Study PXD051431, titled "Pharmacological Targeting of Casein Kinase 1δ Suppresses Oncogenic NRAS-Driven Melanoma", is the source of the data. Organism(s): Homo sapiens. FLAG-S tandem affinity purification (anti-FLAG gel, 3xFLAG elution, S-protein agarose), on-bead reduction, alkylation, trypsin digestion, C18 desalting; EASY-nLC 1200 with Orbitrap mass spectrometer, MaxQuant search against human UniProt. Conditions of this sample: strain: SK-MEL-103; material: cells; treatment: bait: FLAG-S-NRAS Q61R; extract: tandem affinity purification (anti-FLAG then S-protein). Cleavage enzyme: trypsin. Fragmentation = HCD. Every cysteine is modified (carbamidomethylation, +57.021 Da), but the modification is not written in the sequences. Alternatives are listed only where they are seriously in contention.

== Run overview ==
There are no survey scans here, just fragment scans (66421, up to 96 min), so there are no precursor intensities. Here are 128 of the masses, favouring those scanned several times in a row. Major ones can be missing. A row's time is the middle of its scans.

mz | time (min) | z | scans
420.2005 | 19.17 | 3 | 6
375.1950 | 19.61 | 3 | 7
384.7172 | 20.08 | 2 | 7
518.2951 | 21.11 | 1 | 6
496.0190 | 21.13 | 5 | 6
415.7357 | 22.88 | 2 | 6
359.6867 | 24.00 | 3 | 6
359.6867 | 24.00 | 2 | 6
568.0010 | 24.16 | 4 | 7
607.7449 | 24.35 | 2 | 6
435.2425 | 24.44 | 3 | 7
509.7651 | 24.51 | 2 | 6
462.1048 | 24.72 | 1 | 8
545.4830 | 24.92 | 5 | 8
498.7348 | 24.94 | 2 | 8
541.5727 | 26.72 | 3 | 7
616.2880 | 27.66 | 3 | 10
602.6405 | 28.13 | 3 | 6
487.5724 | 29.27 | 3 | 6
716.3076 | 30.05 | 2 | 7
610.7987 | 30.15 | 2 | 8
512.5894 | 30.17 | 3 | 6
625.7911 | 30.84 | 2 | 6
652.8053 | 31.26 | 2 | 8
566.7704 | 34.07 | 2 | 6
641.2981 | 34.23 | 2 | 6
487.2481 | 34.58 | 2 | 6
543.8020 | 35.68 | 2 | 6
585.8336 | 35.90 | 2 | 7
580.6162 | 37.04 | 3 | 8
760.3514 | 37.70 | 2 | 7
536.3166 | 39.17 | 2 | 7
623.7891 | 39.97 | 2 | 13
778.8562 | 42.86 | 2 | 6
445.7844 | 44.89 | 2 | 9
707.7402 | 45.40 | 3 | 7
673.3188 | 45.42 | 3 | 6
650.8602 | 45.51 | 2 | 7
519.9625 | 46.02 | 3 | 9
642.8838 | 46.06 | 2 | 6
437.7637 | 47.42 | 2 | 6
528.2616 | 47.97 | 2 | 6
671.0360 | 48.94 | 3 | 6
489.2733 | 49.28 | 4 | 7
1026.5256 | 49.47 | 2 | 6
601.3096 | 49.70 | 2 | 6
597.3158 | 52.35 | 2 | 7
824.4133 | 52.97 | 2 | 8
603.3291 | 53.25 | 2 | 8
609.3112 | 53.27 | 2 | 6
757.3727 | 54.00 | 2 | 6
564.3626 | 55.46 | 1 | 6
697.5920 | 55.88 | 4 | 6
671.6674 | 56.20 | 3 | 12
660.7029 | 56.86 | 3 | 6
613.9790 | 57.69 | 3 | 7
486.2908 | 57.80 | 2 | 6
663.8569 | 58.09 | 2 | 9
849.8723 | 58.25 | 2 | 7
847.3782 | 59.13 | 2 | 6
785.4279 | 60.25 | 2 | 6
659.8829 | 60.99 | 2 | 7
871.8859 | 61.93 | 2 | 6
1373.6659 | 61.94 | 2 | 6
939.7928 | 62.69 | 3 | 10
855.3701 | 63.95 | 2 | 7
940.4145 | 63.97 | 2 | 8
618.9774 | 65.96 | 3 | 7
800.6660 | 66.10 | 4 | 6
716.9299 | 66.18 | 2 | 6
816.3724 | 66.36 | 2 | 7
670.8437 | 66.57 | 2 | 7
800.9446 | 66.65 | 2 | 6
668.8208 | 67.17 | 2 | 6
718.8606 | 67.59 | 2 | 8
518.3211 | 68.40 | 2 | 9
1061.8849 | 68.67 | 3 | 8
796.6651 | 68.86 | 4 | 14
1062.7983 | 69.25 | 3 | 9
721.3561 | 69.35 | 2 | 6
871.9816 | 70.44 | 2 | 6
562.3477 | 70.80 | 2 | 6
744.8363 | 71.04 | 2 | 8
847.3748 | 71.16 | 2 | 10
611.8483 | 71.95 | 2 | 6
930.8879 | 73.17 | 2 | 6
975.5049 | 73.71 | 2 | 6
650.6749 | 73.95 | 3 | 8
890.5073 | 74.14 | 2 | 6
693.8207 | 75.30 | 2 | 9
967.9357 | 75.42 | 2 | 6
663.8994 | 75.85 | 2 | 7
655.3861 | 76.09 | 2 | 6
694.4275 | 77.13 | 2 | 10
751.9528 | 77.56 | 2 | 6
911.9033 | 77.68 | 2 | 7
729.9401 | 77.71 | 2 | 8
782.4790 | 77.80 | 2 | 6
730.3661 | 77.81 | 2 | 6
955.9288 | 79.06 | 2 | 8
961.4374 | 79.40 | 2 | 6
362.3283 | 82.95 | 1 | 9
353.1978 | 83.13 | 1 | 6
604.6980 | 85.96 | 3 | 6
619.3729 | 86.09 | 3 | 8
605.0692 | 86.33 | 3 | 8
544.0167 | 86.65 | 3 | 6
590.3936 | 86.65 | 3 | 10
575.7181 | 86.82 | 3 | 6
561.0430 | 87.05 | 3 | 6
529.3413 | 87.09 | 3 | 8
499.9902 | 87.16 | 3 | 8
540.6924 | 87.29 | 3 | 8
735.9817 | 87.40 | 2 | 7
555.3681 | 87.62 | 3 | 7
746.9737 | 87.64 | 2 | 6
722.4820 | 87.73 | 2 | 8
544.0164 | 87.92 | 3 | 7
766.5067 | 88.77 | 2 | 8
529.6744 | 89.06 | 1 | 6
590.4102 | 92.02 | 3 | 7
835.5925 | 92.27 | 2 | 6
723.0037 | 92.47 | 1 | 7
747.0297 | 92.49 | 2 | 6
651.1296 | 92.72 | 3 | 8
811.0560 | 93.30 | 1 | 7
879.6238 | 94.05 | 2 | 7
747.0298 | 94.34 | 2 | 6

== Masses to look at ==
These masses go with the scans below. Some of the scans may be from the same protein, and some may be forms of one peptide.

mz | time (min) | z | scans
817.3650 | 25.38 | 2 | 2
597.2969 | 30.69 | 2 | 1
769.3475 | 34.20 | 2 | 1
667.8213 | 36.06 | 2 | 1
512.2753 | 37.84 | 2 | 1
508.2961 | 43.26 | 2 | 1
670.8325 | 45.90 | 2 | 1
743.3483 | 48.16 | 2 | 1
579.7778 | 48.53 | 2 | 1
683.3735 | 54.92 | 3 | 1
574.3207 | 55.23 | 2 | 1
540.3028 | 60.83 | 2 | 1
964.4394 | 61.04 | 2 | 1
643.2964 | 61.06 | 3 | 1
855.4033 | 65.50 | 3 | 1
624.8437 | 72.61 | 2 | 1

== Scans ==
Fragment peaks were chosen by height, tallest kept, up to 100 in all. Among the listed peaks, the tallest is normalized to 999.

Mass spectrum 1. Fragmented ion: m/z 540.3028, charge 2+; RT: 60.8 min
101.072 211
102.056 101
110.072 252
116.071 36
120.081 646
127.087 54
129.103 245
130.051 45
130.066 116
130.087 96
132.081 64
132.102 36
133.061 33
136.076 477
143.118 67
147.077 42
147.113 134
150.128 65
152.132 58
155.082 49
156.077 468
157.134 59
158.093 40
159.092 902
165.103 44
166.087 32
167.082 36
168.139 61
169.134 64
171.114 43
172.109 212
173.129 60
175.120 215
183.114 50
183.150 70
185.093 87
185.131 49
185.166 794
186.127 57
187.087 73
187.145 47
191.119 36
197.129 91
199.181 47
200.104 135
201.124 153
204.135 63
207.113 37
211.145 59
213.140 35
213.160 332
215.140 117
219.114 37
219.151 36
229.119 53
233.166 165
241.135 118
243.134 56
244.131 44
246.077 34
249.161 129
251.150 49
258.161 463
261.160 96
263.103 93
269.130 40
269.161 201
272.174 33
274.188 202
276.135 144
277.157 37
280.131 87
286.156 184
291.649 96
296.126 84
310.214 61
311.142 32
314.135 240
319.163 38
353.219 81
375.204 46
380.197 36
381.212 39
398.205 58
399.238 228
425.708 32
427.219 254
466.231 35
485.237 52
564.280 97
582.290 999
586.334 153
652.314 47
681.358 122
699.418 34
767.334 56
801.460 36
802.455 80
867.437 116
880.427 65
Candidate sequences:
#1 LVWVPSELH (prob. 99%)
Matched peaks: 102.056 E immonium | 110.072 H immonium | 156.077 y1 | 159.092 W immonium | 185.166 a2 | 213.160 b2 | 251.150 y2-18 | 269.161 y2 | 291.649 y5^2 | 296.126 internal-PSE-18 | 314.135 internal-PSE | 380.197 y3-18 | 398.205 y3 | 399.238 b3 | 427.219 internal-PSEL | 485.237 y4 | 564.280 y5-18 | 582.290 y5 | 681.358 y6 | 867.437 y7

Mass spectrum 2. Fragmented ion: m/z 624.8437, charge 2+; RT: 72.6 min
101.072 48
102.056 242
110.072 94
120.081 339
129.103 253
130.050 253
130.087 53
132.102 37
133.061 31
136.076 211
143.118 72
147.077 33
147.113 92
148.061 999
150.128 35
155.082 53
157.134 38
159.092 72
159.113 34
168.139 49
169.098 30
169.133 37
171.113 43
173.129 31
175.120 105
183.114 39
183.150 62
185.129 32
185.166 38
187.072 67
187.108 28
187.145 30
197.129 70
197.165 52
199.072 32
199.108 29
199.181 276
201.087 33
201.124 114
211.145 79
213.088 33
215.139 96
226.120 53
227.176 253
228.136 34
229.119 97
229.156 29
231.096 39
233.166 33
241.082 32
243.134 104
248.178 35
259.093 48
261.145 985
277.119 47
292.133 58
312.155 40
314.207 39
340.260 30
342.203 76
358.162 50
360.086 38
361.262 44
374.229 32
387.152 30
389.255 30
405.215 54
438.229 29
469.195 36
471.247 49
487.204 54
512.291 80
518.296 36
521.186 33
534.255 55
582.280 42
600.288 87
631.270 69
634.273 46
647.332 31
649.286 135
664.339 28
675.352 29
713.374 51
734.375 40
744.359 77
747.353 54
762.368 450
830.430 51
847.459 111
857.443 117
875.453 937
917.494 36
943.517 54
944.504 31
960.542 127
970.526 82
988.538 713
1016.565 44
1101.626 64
Candidate sequences:
#1 KFEEDLLLLE (prob. 99%)
Matched peaks: 102.056 E immonium | 120.081 F immonium | 130.050 y1-18 | 148.061 y1 | 199.181 internal-LL-28 | 201.124 internal-DL-28 | 227.176 internal-LL | 229.119 internal-DL | 231.096 internal-EE-28 | 241.082 internal-EE-18 | 243.134 y2-18 | 248.178 a2 | 259.093 internal-EE | 261.145 y2 | 277.119 internal-FE | 340.260 internal-LLL | 342.203 internal-DLL | 358.162 internal-EDL | 374.229 y3 | 405.215 b3 | 438.229 b7^2 | 471.247 internal-EDLL | 487.204 internal-EEDL | 521.186 internal-FEED | 534.255 b4 | 631.270 b5-18 | 649.286 b5 | 734.375 a6 | 744.359 b6-18 | 762.368 b6 | 847.459 a7 | 857.443 b7-18 | 875.453 b7 | 960.542 a8 | 970.526 b8-18 | 988.538 b8 | 1101.626 b9

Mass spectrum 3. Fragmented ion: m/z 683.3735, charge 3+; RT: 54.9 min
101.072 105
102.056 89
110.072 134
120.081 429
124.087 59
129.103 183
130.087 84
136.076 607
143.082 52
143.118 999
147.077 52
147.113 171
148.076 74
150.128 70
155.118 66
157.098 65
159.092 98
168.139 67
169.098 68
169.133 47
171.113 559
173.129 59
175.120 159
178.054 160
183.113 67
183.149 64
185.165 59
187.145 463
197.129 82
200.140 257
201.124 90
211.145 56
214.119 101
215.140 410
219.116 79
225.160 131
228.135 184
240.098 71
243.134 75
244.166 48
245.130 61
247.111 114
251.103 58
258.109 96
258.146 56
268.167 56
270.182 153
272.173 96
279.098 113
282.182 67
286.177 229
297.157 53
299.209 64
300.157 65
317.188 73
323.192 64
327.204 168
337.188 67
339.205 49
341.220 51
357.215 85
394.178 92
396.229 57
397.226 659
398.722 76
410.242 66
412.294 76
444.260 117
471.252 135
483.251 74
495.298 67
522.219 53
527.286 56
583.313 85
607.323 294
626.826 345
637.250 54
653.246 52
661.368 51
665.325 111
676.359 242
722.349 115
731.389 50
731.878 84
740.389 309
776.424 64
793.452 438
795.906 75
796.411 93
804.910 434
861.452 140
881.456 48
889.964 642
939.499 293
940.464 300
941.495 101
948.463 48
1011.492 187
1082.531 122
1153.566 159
Candidate sequences:
#1 GIVGLEQVSSLGDGPPGGRPR (prob. 99%)
Matched peaks: 101.072 Q immonium | 102.056 E immonium | 129.103 internal-VG-28 | 143.118 a2 | 157.098 internal-VG | 171.113 b2 | 173.129 internal-SL-28 | 175.120 y1 | 183.113 internal-SL-18 | 200.140 internal-QV-28 | 201.124 internal-SL | 215.140 internal-LE-28 | 228.135 internal-QV | 240.098 internal-EQ-18 | 243.134 internal-LE | 258.109 internal-EQ | 258.146 internal-SLG | 270.182 b3 | 272.173 y2 | 299.209 a4 | 300.157 internal-GLE | 327.204 b4 | 397.226 y8^2 | 483.251 y10^2 | 583.313 y12^2 | 626.826 y13^2 | 676.359 y14^2 | 731.389 y15-18^2 | 731.878 y15-17^2 | 740.389 y15^2 | 776.424 y8-17 | 793.452 y8 | 795.906 y16-18^2 | 796.411 y16-18^2 iso1 | 804.910 y16^2 | 861.452 y17^2 | 881.456 y18-17^2 | 889.964 y18^2 | 939.499 y19^2 | 948.463 y10-17

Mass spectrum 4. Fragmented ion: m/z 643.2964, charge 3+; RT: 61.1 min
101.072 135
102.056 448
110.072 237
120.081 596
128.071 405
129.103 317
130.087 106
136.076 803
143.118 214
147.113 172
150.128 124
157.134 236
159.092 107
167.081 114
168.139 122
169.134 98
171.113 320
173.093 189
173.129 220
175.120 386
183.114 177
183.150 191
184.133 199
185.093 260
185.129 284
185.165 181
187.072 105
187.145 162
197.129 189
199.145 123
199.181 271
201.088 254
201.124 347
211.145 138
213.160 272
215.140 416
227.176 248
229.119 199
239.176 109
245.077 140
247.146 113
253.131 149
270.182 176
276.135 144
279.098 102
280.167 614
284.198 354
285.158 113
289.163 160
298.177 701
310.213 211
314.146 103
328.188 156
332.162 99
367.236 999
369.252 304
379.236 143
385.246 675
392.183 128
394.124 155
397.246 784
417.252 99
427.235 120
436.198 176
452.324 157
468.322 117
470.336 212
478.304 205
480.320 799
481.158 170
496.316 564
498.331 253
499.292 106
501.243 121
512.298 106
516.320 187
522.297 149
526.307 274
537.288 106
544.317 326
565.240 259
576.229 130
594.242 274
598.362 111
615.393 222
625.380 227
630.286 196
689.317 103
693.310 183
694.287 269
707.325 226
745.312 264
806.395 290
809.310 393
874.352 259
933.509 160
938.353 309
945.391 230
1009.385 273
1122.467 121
Candidate sequences:
#1 LSDYDLVLAEDEEM[Oxidation]NR (prob. 99%)
Matched peaks: 102.056 E immonium | 136.076 Y immonium | 173.129 a2 | 175.120 y1 | 183.114 b2-18 | 201.124 b2 | 289.163 y2 | 436.198 y3 | 501.243 y4-64 | 565.240 y4 | 576.229 b5-18 | 594.242 b5 | 630.286 y5-64 | 689.317 b6-18 | 694.287 y5 | 707.325 b6 | 745.312 y6-64 | 806.395 b7 | 809.310 y6 | 874.352 y7-64 | 938.353 y7 | 945.391 y8-64 | 1009.385 y8 | 1122.467 y9

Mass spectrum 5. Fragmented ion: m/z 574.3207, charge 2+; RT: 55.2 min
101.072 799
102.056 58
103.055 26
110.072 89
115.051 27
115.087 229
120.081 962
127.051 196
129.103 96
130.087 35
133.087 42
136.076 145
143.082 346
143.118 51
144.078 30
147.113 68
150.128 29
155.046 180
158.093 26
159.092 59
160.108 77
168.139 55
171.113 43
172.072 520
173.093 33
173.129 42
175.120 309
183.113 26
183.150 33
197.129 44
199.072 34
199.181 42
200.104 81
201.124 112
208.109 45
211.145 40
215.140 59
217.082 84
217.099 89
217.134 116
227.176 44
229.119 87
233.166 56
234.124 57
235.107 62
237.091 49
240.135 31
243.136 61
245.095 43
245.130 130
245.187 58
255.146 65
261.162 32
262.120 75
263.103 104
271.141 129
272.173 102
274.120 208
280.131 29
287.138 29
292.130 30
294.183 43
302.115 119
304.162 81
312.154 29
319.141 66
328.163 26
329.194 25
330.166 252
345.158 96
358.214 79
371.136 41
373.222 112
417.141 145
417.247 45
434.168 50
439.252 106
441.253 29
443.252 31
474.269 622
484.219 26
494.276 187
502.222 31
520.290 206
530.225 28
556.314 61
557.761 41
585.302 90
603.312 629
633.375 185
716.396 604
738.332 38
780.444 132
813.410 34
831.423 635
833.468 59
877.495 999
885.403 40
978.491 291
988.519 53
Candidate sequences:
#1 AAQPFLFTPR (prob. 99%)
Matched peaks: 101.072 Q immonium | 115.087 a2 | 120.081 F immonium | 143.082 b2 | 158.093 y1-17 | 175.120 y1 | 255.146 y2-17 | 271.141 b3 | 272.173 y2 | 358.214 internal-PFL | 373.222 y3 | 439.252 y7^2 | 494.276 y8-18^2 | 520.290 y4 | 633.375 y5 | 780.444 y6 | 877.495 y7

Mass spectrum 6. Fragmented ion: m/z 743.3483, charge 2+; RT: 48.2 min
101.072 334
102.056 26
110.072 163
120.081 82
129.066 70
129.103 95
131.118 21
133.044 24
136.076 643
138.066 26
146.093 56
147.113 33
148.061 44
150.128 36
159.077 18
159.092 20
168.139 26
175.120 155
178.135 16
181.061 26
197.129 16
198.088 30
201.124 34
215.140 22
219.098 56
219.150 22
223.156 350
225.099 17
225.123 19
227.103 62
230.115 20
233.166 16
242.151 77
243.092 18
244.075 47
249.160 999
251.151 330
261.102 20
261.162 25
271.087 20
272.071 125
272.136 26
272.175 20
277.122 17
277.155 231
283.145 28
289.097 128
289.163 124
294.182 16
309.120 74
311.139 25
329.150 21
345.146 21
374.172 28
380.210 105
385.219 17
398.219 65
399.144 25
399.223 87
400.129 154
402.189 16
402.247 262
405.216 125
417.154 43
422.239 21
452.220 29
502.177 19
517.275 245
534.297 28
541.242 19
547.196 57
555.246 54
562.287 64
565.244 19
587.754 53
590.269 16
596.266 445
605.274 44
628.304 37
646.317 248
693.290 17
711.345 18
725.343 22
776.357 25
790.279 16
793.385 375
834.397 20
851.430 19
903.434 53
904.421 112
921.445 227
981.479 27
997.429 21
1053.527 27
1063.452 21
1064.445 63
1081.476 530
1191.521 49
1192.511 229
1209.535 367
Candidate sequences:
#1 YIQCQFEDLNR (prob. 99%)
Matched peaks: 101.072 Q immonium | 102.056 E immonium | 120.081 F immonium | 133.044 C(cam) immonium | 136.076 Y immonium | 175.120 y1 | 242.151 internal-IQ | 249.160 a2 | 261.102 internal-QC-28 | 272.136 y2-17 | 277.155 b2 | 289.097 internal-QC | 289.163 y2 | 385.219 y3-17 | 402.247 y3 | 405.216 b3 | 417.154 internal-QCQ | 452.220 y7-18^2 | 517.275 y4 | 541.242 y8^2 | 565.244 b4 | 596.266 y9-18^2 | 605.274 y9^2 | 628.304 y5-18 | 646.317 y5 | 776.357 y6-17 | 793.385 y6 | 903.434 y7-18 | 904.421 y7-17 | 921.445 y7 | 1064.445 y8-17 | 1081.476 y8 | 1191.521 y9-18 | 1192.511 y9-17 | 1209.535 y9

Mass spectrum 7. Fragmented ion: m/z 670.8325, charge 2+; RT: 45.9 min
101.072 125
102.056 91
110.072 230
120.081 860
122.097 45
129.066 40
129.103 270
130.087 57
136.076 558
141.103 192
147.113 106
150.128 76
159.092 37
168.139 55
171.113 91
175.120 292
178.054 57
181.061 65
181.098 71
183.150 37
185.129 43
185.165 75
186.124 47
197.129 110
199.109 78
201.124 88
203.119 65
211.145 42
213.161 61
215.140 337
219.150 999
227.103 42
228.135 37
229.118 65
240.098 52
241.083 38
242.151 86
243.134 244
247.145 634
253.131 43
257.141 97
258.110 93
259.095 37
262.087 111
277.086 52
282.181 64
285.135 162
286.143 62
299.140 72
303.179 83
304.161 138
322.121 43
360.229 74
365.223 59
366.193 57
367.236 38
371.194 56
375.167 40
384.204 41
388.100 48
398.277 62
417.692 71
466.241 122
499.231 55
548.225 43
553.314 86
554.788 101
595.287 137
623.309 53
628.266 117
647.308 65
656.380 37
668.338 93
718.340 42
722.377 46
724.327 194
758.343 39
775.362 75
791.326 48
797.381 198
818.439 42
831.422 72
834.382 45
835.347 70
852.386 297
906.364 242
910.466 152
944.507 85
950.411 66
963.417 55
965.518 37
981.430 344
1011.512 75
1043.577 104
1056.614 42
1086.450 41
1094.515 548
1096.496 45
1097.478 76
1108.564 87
Candidate sequences:
#1 FVLEQEEYQR (prob. 99%)
Matched peaks: 101.072 Q immonium | 102.056 E immonium | 120.081 F immonium | 136.076 Y immonium | 175.120 y1 | 185.165 internal-VL-28 | 213.161 internal-VL | 215.140 internal-LE-28 | 219.150 a2 | 240.098 internal-EQ-18 | 241.083 internal-EE-18 | 243.134 internal-LE | 247.145 b2 | 258.110 internal-EQ | 259.095 internal-EE | 303.179 y2 | 360.229 b3 | 371.194 internal-LEQ | 417.692 y6-18^2 | 466.241 y3 | 595.287 y4 | 724.327 y5 | 834.382 y6-18 | 852.386 y6 | 963.417 y7-18 | 981.430 y7 | 1094.515 y8

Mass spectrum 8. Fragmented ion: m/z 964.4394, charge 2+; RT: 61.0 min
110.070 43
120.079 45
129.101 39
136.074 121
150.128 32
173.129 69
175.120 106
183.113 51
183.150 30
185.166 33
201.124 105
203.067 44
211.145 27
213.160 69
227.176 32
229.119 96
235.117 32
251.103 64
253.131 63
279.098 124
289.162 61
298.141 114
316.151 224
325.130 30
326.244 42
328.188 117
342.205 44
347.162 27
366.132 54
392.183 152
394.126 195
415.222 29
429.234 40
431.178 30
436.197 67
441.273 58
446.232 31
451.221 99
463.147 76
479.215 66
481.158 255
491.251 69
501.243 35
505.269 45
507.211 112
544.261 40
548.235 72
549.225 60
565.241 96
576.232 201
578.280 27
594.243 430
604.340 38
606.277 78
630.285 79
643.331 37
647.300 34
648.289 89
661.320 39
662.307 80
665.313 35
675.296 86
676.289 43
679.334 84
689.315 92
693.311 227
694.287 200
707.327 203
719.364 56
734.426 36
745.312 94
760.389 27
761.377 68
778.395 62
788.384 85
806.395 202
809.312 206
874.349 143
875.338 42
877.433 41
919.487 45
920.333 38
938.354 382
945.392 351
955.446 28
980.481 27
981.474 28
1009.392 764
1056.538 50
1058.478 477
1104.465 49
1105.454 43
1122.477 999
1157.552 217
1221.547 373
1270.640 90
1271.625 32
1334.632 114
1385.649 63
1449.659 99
The same neutral mass as scan 4, in a different charge state and at about the same time. The peaks in common include that scan's y2, y3, y4, y5, y6, y7, y8 and y9.
Candidate sequences:
#1 LSDYDLVLAEDEEM[Oxidation]NR (prob. 99%)
Matched peaks: 136.074 Y immonium | 173.129 a2 | 175.120 y1 | 183.113 b2-18 | 185.166 internal-LV-28 | 201.124 b2 | 203.067 internal-SD | 213.160 internal-LV | 229.119 internal-DL | 251.103 internal-DY-28 | 279.098 internal-DY | 289.162 y2 | 298.141 b3-18 | 316.151 b3 | 326.244 internal-LVL | 328.188 internal-DLV | 366.132 internal-SDY | 392.183 internal-YDL | 394.126 internal-DYD | 436.197 y3 | 441.273 internal-DLVL | 451.221 a4 | 479.215 b4 | 481.158 internal-SDYD | 491.251 internal-YDLV | 501.243 y4-64 | 507.211 internal-DYDL | 565.241 y4 | 576.232 b5-18 | 594.243 b5 | 630.285 y5-64 | 679.334 a6 | 689.315 b6-18 | 694.287 y5 | 707.327 b6 | 745.312 y6-64 | 778.395 a7 | 788.384 b7-18 | 806.395 b7 | 809.312 y6 | 919.487 b8 | 938.354 y7 | 945.392 y8-64 | 1009.392 y8 | 1058.478 y9-64 | 1104.465 y9-18 | 1105.454 y9-17 | 1122.477 y9 | 1157.552 y10-64 | 1221.547 y10 | 1334.632 y11 | 1449.659 y12

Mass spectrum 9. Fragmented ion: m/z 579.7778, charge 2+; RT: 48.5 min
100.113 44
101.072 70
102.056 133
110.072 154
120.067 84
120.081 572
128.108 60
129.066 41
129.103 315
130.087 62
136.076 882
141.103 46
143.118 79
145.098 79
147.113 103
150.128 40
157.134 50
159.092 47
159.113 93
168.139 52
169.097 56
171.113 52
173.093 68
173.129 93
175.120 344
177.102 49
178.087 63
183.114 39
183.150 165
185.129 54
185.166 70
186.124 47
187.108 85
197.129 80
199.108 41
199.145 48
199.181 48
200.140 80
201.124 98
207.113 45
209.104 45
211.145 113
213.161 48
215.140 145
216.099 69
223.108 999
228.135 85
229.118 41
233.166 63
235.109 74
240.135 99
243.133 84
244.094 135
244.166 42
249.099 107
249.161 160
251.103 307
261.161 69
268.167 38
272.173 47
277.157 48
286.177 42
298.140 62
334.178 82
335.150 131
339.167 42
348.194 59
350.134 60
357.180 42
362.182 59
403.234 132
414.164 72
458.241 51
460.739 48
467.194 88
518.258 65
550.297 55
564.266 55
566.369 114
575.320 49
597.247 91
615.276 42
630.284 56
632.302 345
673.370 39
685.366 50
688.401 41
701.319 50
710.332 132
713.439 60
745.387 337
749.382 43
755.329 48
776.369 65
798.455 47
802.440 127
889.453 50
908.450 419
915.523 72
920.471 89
Candidate sequences:
#1 SYYLNDLDR (prob. 99%)
Matched peaks: 136.076 Y immonium | 175.120 y1 | 223.108 a2 | 251.103 b2 | 403.234 y3 | 414.164 b3 | 518.258 y4 | 615.276 y5-17 | 632.302 y5 | 745.387 y6 | 908.450 y7

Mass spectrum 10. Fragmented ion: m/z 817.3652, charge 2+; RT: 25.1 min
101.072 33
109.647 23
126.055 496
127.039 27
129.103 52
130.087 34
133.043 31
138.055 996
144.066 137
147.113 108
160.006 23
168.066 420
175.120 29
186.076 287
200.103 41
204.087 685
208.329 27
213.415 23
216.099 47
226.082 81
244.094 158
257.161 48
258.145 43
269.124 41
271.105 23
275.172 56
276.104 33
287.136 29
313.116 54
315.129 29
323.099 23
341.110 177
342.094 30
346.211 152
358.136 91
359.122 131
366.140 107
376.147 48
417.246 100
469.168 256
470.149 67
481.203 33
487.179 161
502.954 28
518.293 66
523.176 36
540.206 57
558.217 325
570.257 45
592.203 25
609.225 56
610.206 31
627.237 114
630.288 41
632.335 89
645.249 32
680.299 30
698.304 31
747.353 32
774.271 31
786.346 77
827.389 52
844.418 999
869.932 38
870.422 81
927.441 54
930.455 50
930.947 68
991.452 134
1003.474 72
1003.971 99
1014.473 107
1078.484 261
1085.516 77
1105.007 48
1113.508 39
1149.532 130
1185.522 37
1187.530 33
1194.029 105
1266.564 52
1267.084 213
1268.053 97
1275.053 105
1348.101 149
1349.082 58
Candidate sequences:
#1 [Formyl]-NTDQATMPDNTAAQK (prob. 80%)
#2 NT[Formyl]DQATMPDNTAAQK (prob. 5%)
Matched peaks, taking the likeliest candidate: 101.072 Q immonium | 129.103 y1-18 | 130.087 y1-17 | 147.113 y1 | 216.099 a2 | 226.082 b2-18 | 244.094 b2 | 257.161 y2-18 | 258.145 y2-17 | 269.124 internal-NTA-18 | 275.172 y2 | 287.136 internal-NTA | 315.129 internal-DQA | 341.110 b3-18 | 342.094 b3-17 | 346.211 y3 | 359.122 b3 | 417.246 y4 | 469.168 b4-18 | 470.149 b4-17 | 487.179 b4 | 518.293 y5 | 540.206 b5-18 | 558.217 b5 | 570.257 internal-PDNTAA | 632.335 y6 | 827.389 y8-17 | 844.418 y8

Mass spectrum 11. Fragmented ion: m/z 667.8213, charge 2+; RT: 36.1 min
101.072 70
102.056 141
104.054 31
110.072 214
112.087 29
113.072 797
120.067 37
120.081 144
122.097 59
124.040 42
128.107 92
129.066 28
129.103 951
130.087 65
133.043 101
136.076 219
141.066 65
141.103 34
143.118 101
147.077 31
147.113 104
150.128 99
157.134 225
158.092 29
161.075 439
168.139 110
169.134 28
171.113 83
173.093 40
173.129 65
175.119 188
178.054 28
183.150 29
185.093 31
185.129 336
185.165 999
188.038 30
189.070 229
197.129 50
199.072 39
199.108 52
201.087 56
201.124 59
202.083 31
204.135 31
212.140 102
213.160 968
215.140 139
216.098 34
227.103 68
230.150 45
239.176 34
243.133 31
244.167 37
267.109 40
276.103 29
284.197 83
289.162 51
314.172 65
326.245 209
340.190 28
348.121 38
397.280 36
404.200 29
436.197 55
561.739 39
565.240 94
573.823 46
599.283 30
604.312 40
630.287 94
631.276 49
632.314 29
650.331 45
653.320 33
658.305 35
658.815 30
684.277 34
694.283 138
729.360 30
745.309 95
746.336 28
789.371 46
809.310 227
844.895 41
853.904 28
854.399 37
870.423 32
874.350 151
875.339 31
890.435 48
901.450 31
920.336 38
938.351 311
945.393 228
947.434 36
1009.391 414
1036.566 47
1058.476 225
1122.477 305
Against scan 8, this peptide measures about 593.24 Da lighter. The peaks in common include that scan's y2, y3, y4, y5, y6, y7, y8 and y9. Moved by the same mass: that scan's b7 to 213.160 (b2 here), b8 to 326.245 (b3 here).
Candidate sequences:
#1 LVLAEDEEM[Oxidation]NR (prob. 99%)
Matched peaks: 102.056 E immonium | 104.054 M immonium | 112.087 R-17 immonium | 158.092 y1-17 | 175.119 y1 | 185.165 a2 | 213.160 b2 | 284.197 internal-VLA | 289.162 y2 | 314.172 internal-LAE | 326.245 b3 | 397.280 b4 | 436.197 y3 | 561.739 y9^2 | 565.240 y4 | 630.287 y5-64 | 658.815 precursor-18^2 | 694.283 y5 | 745.309 y6-64 | 809.310 y6 | 874.350 y7-64 | 920.336 y7-18 | 938.351 y7 | 945.393 y8-64 | 1009.391 y8 | 1058.476 y9-64 | 1122.477 y9

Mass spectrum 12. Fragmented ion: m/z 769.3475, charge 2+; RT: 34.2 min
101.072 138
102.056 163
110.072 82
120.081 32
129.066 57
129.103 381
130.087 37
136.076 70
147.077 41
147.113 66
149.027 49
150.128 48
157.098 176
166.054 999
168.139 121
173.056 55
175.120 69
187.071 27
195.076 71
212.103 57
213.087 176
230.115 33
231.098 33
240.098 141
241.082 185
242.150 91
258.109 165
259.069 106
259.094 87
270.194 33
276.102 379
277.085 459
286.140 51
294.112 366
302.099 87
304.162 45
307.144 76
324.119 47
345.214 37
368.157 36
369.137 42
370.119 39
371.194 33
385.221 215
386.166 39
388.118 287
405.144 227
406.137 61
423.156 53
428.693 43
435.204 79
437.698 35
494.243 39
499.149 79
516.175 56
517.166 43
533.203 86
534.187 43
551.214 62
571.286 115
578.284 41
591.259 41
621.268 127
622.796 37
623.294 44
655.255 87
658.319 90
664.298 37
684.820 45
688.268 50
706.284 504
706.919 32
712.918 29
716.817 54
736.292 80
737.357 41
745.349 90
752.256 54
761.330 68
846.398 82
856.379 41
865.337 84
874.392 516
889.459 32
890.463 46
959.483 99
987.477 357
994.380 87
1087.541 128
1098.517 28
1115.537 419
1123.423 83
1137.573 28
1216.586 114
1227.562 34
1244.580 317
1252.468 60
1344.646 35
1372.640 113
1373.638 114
Candidate sequences:
#1 RLDGESSELQEQM[Oxidation] (prob. 99%)
Matched peaks: 101.072 Q immonium | 102.056 E immonium | 166.054 y1 | 173.056 internal-DG | 187.071 internal-GE | 230.115 y2-64 | 240.098 internal-QE-18 | 242.150 internal-LQ | 258.109 internal-QE | 270.194 b2 | 276.102 y2-18 | 277.085 y2-17 | 286.140 internal-LDG | 294.112 y2 | 302.099 internal-DGE | 368.157 internal-QEQ-18 | 371.194 internal-ELQ | 385.221 b3 | 386.166 internal-QEQ | 405.144 y3-18 | 423.156 y3 | 428.693 b8-18^2 | 437.698 b8^2 | 494.243 b9^2 | 533.203 y4-18 | 534.187 y4-17 | 551.214 y4 | 571.286 b5 | 622.796 b11^2 | 623.294 b11^2 iso1 | 658.319 b6 | 664.298 y5 | 745.349 b7 | 846.398 a8 | 856.379 b8-18 | 874.392 b8 | 959.483 a9 | 987.477 b9 | 1087.541 a10 | 1098.517 b10-17 | 1115.537 b10 | 1216.586 a11 | 1227.562 b11-17 | 1244.580 b11 | 1344.646 a12 | 1372.640 b12 | 1373.638 b12 iso1

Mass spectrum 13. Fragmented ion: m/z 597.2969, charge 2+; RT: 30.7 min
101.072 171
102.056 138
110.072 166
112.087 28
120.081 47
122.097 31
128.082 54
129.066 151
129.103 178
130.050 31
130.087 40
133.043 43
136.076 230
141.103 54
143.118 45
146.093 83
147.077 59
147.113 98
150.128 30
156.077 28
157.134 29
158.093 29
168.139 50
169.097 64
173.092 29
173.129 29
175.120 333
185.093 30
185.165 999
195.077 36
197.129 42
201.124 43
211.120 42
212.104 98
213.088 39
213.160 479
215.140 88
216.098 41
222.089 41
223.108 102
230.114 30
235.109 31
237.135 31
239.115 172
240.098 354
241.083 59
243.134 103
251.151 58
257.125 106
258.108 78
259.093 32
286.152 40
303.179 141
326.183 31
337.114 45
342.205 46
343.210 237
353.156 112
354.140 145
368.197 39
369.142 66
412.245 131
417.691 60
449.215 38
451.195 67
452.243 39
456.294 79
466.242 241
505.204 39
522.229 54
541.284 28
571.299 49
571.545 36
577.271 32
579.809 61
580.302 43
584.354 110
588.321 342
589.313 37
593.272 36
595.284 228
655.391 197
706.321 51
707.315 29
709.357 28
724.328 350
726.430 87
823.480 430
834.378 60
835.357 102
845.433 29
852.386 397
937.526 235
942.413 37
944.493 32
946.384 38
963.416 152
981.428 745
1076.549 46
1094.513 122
Against scan 7, the neutral mass is about 147.07 Da lighter. The peaks in common include that scan's y1, y2, y3, y4, y5, y6, y7 and y8. Shifted by that mass: scan 7's b3 to 213.160 (b2 here).
Candidate sequences:
#1 VLEQEEYQR (prob. 99%)
Matched peaks: 101.072 Q immonium | 102.056 E immonium | 112.087 R-17 immonium | 136.076 Y immonium | 158.093 y1-17 | 175.120 y1 | 185.165 a2 | 213.160 b2 | 215.140 internal-LE-28 | 230.114 internal-EQ-28 | 240.098 internal-EQ-18 | 241.083 internal-EE-18 | 243.134 internal-LE | 258.108 internal-EQ | 259.093 internal-EE | 286.152 y2-17 | 303.179 y2 | 342.205 b3 | 417.691 y6-18^2 | 449.215 y3-17 | 466.242 y3 | 577.271 y4-18 | 595.284 y4 | 706.321 y5-18 | 724.328 y5 | 834.378 y6-18 | 835.357 y6-17 | 852.386 y6 | 963.416 y7-18 | 981.428 y7 | 1094.513 y8

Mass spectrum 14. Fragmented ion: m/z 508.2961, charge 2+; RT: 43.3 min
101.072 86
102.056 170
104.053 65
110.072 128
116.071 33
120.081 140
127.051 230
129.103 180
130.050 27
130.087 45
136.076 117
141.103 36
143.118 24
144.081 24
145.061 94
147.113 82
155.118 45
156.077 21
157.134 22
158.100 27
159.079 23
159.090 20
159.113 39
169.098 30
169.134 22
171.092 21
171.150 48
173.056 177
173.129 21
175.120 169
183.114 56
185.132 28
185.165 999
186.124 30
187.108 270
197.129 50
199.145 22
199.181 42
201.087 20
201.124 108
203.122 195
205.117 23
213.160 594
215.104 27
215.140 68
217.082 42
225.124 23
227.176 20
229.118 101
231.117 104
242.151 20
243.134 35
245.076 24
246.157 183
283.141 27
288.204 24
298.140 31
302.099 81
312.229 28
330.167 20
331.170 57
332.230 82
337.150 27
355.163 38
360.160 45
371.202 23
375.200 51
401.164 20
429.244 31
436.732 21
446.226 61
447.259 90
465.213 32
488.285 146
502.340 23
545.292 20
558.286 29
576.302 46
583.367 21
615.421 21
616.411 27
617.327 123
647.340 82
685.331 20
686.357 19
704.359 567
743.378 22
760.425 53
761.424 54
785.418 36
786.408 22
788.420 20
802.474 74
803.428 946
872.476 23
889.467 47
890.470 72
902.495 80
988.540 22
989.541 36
Candidate sequences:
#1 LVVSELEAR (prob. 99%)
Matched peaks: 102.056 E immonium | 159.113 internal-VS-28 | 169.098 internal-VS-18 | 171.150 internal-VV-28 | 175.120 y1 | 185.165 a2 | 187.108 internal-VS | 199.145 internal-VV | 201.087 internal-EA | 213.160 b2 | 215.140 internal-EL-28 | 217.082 internal-SE | 225.124 internal-EL-18 | 243.134 internal-EL | 246.157 y2 | 312.229 b3 | 330.167 internal-SEL | 375.200 y3 | 488.285 y4 | 617.327 y5 | 704.359 y6 | 785.418 y7-18 | 786.408 y7-17 | 803.428 y7 | 902.495 y8

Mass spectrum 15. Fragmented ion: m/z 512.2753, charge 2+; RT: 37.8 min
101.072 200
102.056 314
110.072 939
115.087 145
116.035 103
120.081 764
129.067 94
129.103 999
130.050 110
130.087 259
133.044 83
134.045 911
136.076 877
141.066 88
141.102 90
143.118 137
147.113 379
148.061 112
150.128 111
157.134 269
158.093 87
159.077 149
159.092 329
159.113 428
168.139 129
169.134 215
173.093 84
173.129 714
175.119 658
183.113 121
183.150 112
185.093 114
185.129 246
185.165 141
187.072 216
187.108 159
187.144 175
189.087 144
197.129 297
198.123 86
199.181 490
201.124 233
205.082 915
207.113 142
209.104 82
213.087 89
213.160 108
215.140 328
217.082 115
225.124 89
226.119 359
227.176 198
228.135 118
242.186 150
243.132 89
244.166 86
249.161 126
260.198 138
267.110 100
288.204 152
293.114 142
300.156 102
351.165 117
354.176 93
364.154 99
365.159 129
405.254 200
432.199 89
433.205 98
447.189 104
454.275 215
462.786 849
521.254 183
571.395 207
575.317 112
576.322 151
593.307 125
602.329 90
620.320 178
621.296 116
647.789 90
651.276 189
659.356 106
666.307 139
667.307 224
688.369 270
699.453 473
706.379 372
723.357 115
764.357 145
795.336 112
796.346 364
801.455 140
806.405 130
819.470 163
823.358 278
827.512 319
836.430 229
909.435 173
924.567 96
Candidate sequences:
#1 LKYEATIAD (prob. 98%)
Matched peaks: 102.056 E immonium | 116.035 y1-18 | 134.045 y1 | 136.076 Y immonium | 187.072 y2-18 | 205.082 y2 | 242.186 b2 | 300.156 y3-18 | 405.254 b3 | 688.369 b6-18 | 706.379 b6 | 764.357 y7-18 | 801.455 b7-18 | 819.470 b7

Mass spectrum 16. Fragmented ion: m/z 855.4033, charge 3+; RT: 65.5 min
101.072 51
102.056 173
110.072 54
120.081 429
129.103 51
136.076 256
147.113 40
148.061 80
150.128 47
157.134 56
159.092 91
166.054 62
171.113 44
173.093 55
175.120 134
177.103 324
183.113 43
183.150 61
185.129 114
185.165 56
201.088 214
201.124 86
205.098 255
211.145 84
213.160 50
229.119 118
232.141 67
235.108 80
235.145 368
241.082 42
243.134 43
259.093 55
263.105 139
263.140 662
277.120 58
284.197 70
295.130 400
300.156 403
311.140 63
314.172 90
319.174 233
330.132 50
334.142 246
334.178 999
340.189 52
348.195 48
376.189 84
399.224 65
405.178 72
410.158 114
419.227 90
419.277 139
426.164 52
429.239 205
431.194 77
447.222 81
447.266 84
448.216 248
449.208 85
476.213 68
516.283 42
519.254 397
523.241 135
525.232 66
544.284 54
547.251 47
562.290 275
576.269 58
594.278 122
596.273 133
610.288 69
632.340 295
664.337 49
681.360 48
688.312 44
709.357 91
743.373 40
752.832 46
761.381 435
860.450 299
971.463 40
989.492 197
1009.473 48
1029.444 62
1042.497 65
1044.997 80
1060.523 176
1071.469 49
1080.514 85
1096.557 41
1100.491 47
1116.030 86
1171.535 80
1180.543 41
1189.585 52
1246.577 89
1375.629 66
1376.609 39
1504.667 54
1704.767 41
Candidate sequences:
#1 GFEAAALRDEGEEEAEVELAESGR (prob. 99%)
Matched peaks: 102.056 E immonium | 120.081 F immonium | 175.120 y1 | 177.103 a2 | 205.098 b2 | 232.141 y2 | 300.156 internal-AEV | 314.172 internal-ELA | 319.174 y3 | 330.132 internal-EEA | 334.142 b3 | 405.178 b4 | 431.194 y4-17 | 448.216 y4 | 476.213 b5 | 519.254 y5 | 547.251 b6 | 632.340 y6 | 688.312 b13^2 | 743.373 y7-18 | 752.832 b14^2 | 761.381 y7 | 860.450 y8 | 989.492 y9 | 1009.473 y18^2 | 1042.497 b10-18 | 1044.997 y19^2 | 1080.514 y20^2 | 1116.030 y21^2 | 1171.535 y22-18^2 | 1180.543 y22^2 | 1189.585 y11 | 1246.577 b12 | 1375.629 b13 | 1504.667 b14

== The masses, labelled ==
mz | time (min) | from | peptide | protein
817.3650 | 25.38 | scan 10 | [Formyl]-NTDQATMPDNTAAQK (site uncertain) | MYH14
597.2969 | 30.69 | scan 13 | VLEQEEYQR | MYH14
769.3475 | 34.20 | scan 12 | RLDGESSELQEQM[Oxidation] | MYH14
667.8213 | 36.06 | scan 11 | LVLAEDEEM[Oxidation]NR | GNAI3 (or a close relative)
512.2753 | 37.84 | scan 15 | LKYEATIAD | MYH14
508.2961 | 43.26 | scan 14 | LVVSELEAR | MYH14
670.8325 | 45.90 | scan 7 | FVLEQEEYQR | MYH14
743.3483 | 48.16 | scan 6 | YIQCQFEDLNR | GNAI3
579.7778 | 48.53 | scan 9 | SYYLNDLDR | GNAI3
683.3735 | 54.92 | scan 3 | GIVGLEQVSSLGDGPPGGRPR | MYH14
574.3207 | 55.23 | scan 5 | AAQPFLFTPR | MYH14
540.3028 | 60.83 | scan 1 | LVWVPSELH | MYH14
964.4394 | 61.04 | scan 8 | LSDYDLVLAEDEEM[Oxidation]NR | GNAI3 (or a close relative)
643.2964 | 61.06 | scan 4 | LSDYDLVLAEDEEM[Oxidation]NR | GNAI3 (or a close relative)
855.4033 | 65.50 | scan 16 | GFEAAALRDEGEEEAEVELAESGR | MYH14
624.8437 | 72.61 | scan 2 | KFEEDLLLLE | MYH14

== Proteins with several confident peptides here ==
- Scans 1, 2, 3, 5, 7, 10, 12, 13, 14, 15 and 16: 11 peptides of Myosin-14 (MYH14, Q7Z406). These scans cover residues 23-32, 55-87, 385-399, 511-520, 643-663, 939-947, 999-1008, 1047-1055 and 1076-1088 of its 1995 residues.
- Scans 4, 6, 8, 9 and 11: 4 peptides of Guanine nucleotide-binding protein G(i) subunit alpha-3 (GNAI3, P08754). These scans cover residues 153-161, 227-242 and 302-312 of its 354 residues. 2 of the peptides could also come from a close relative.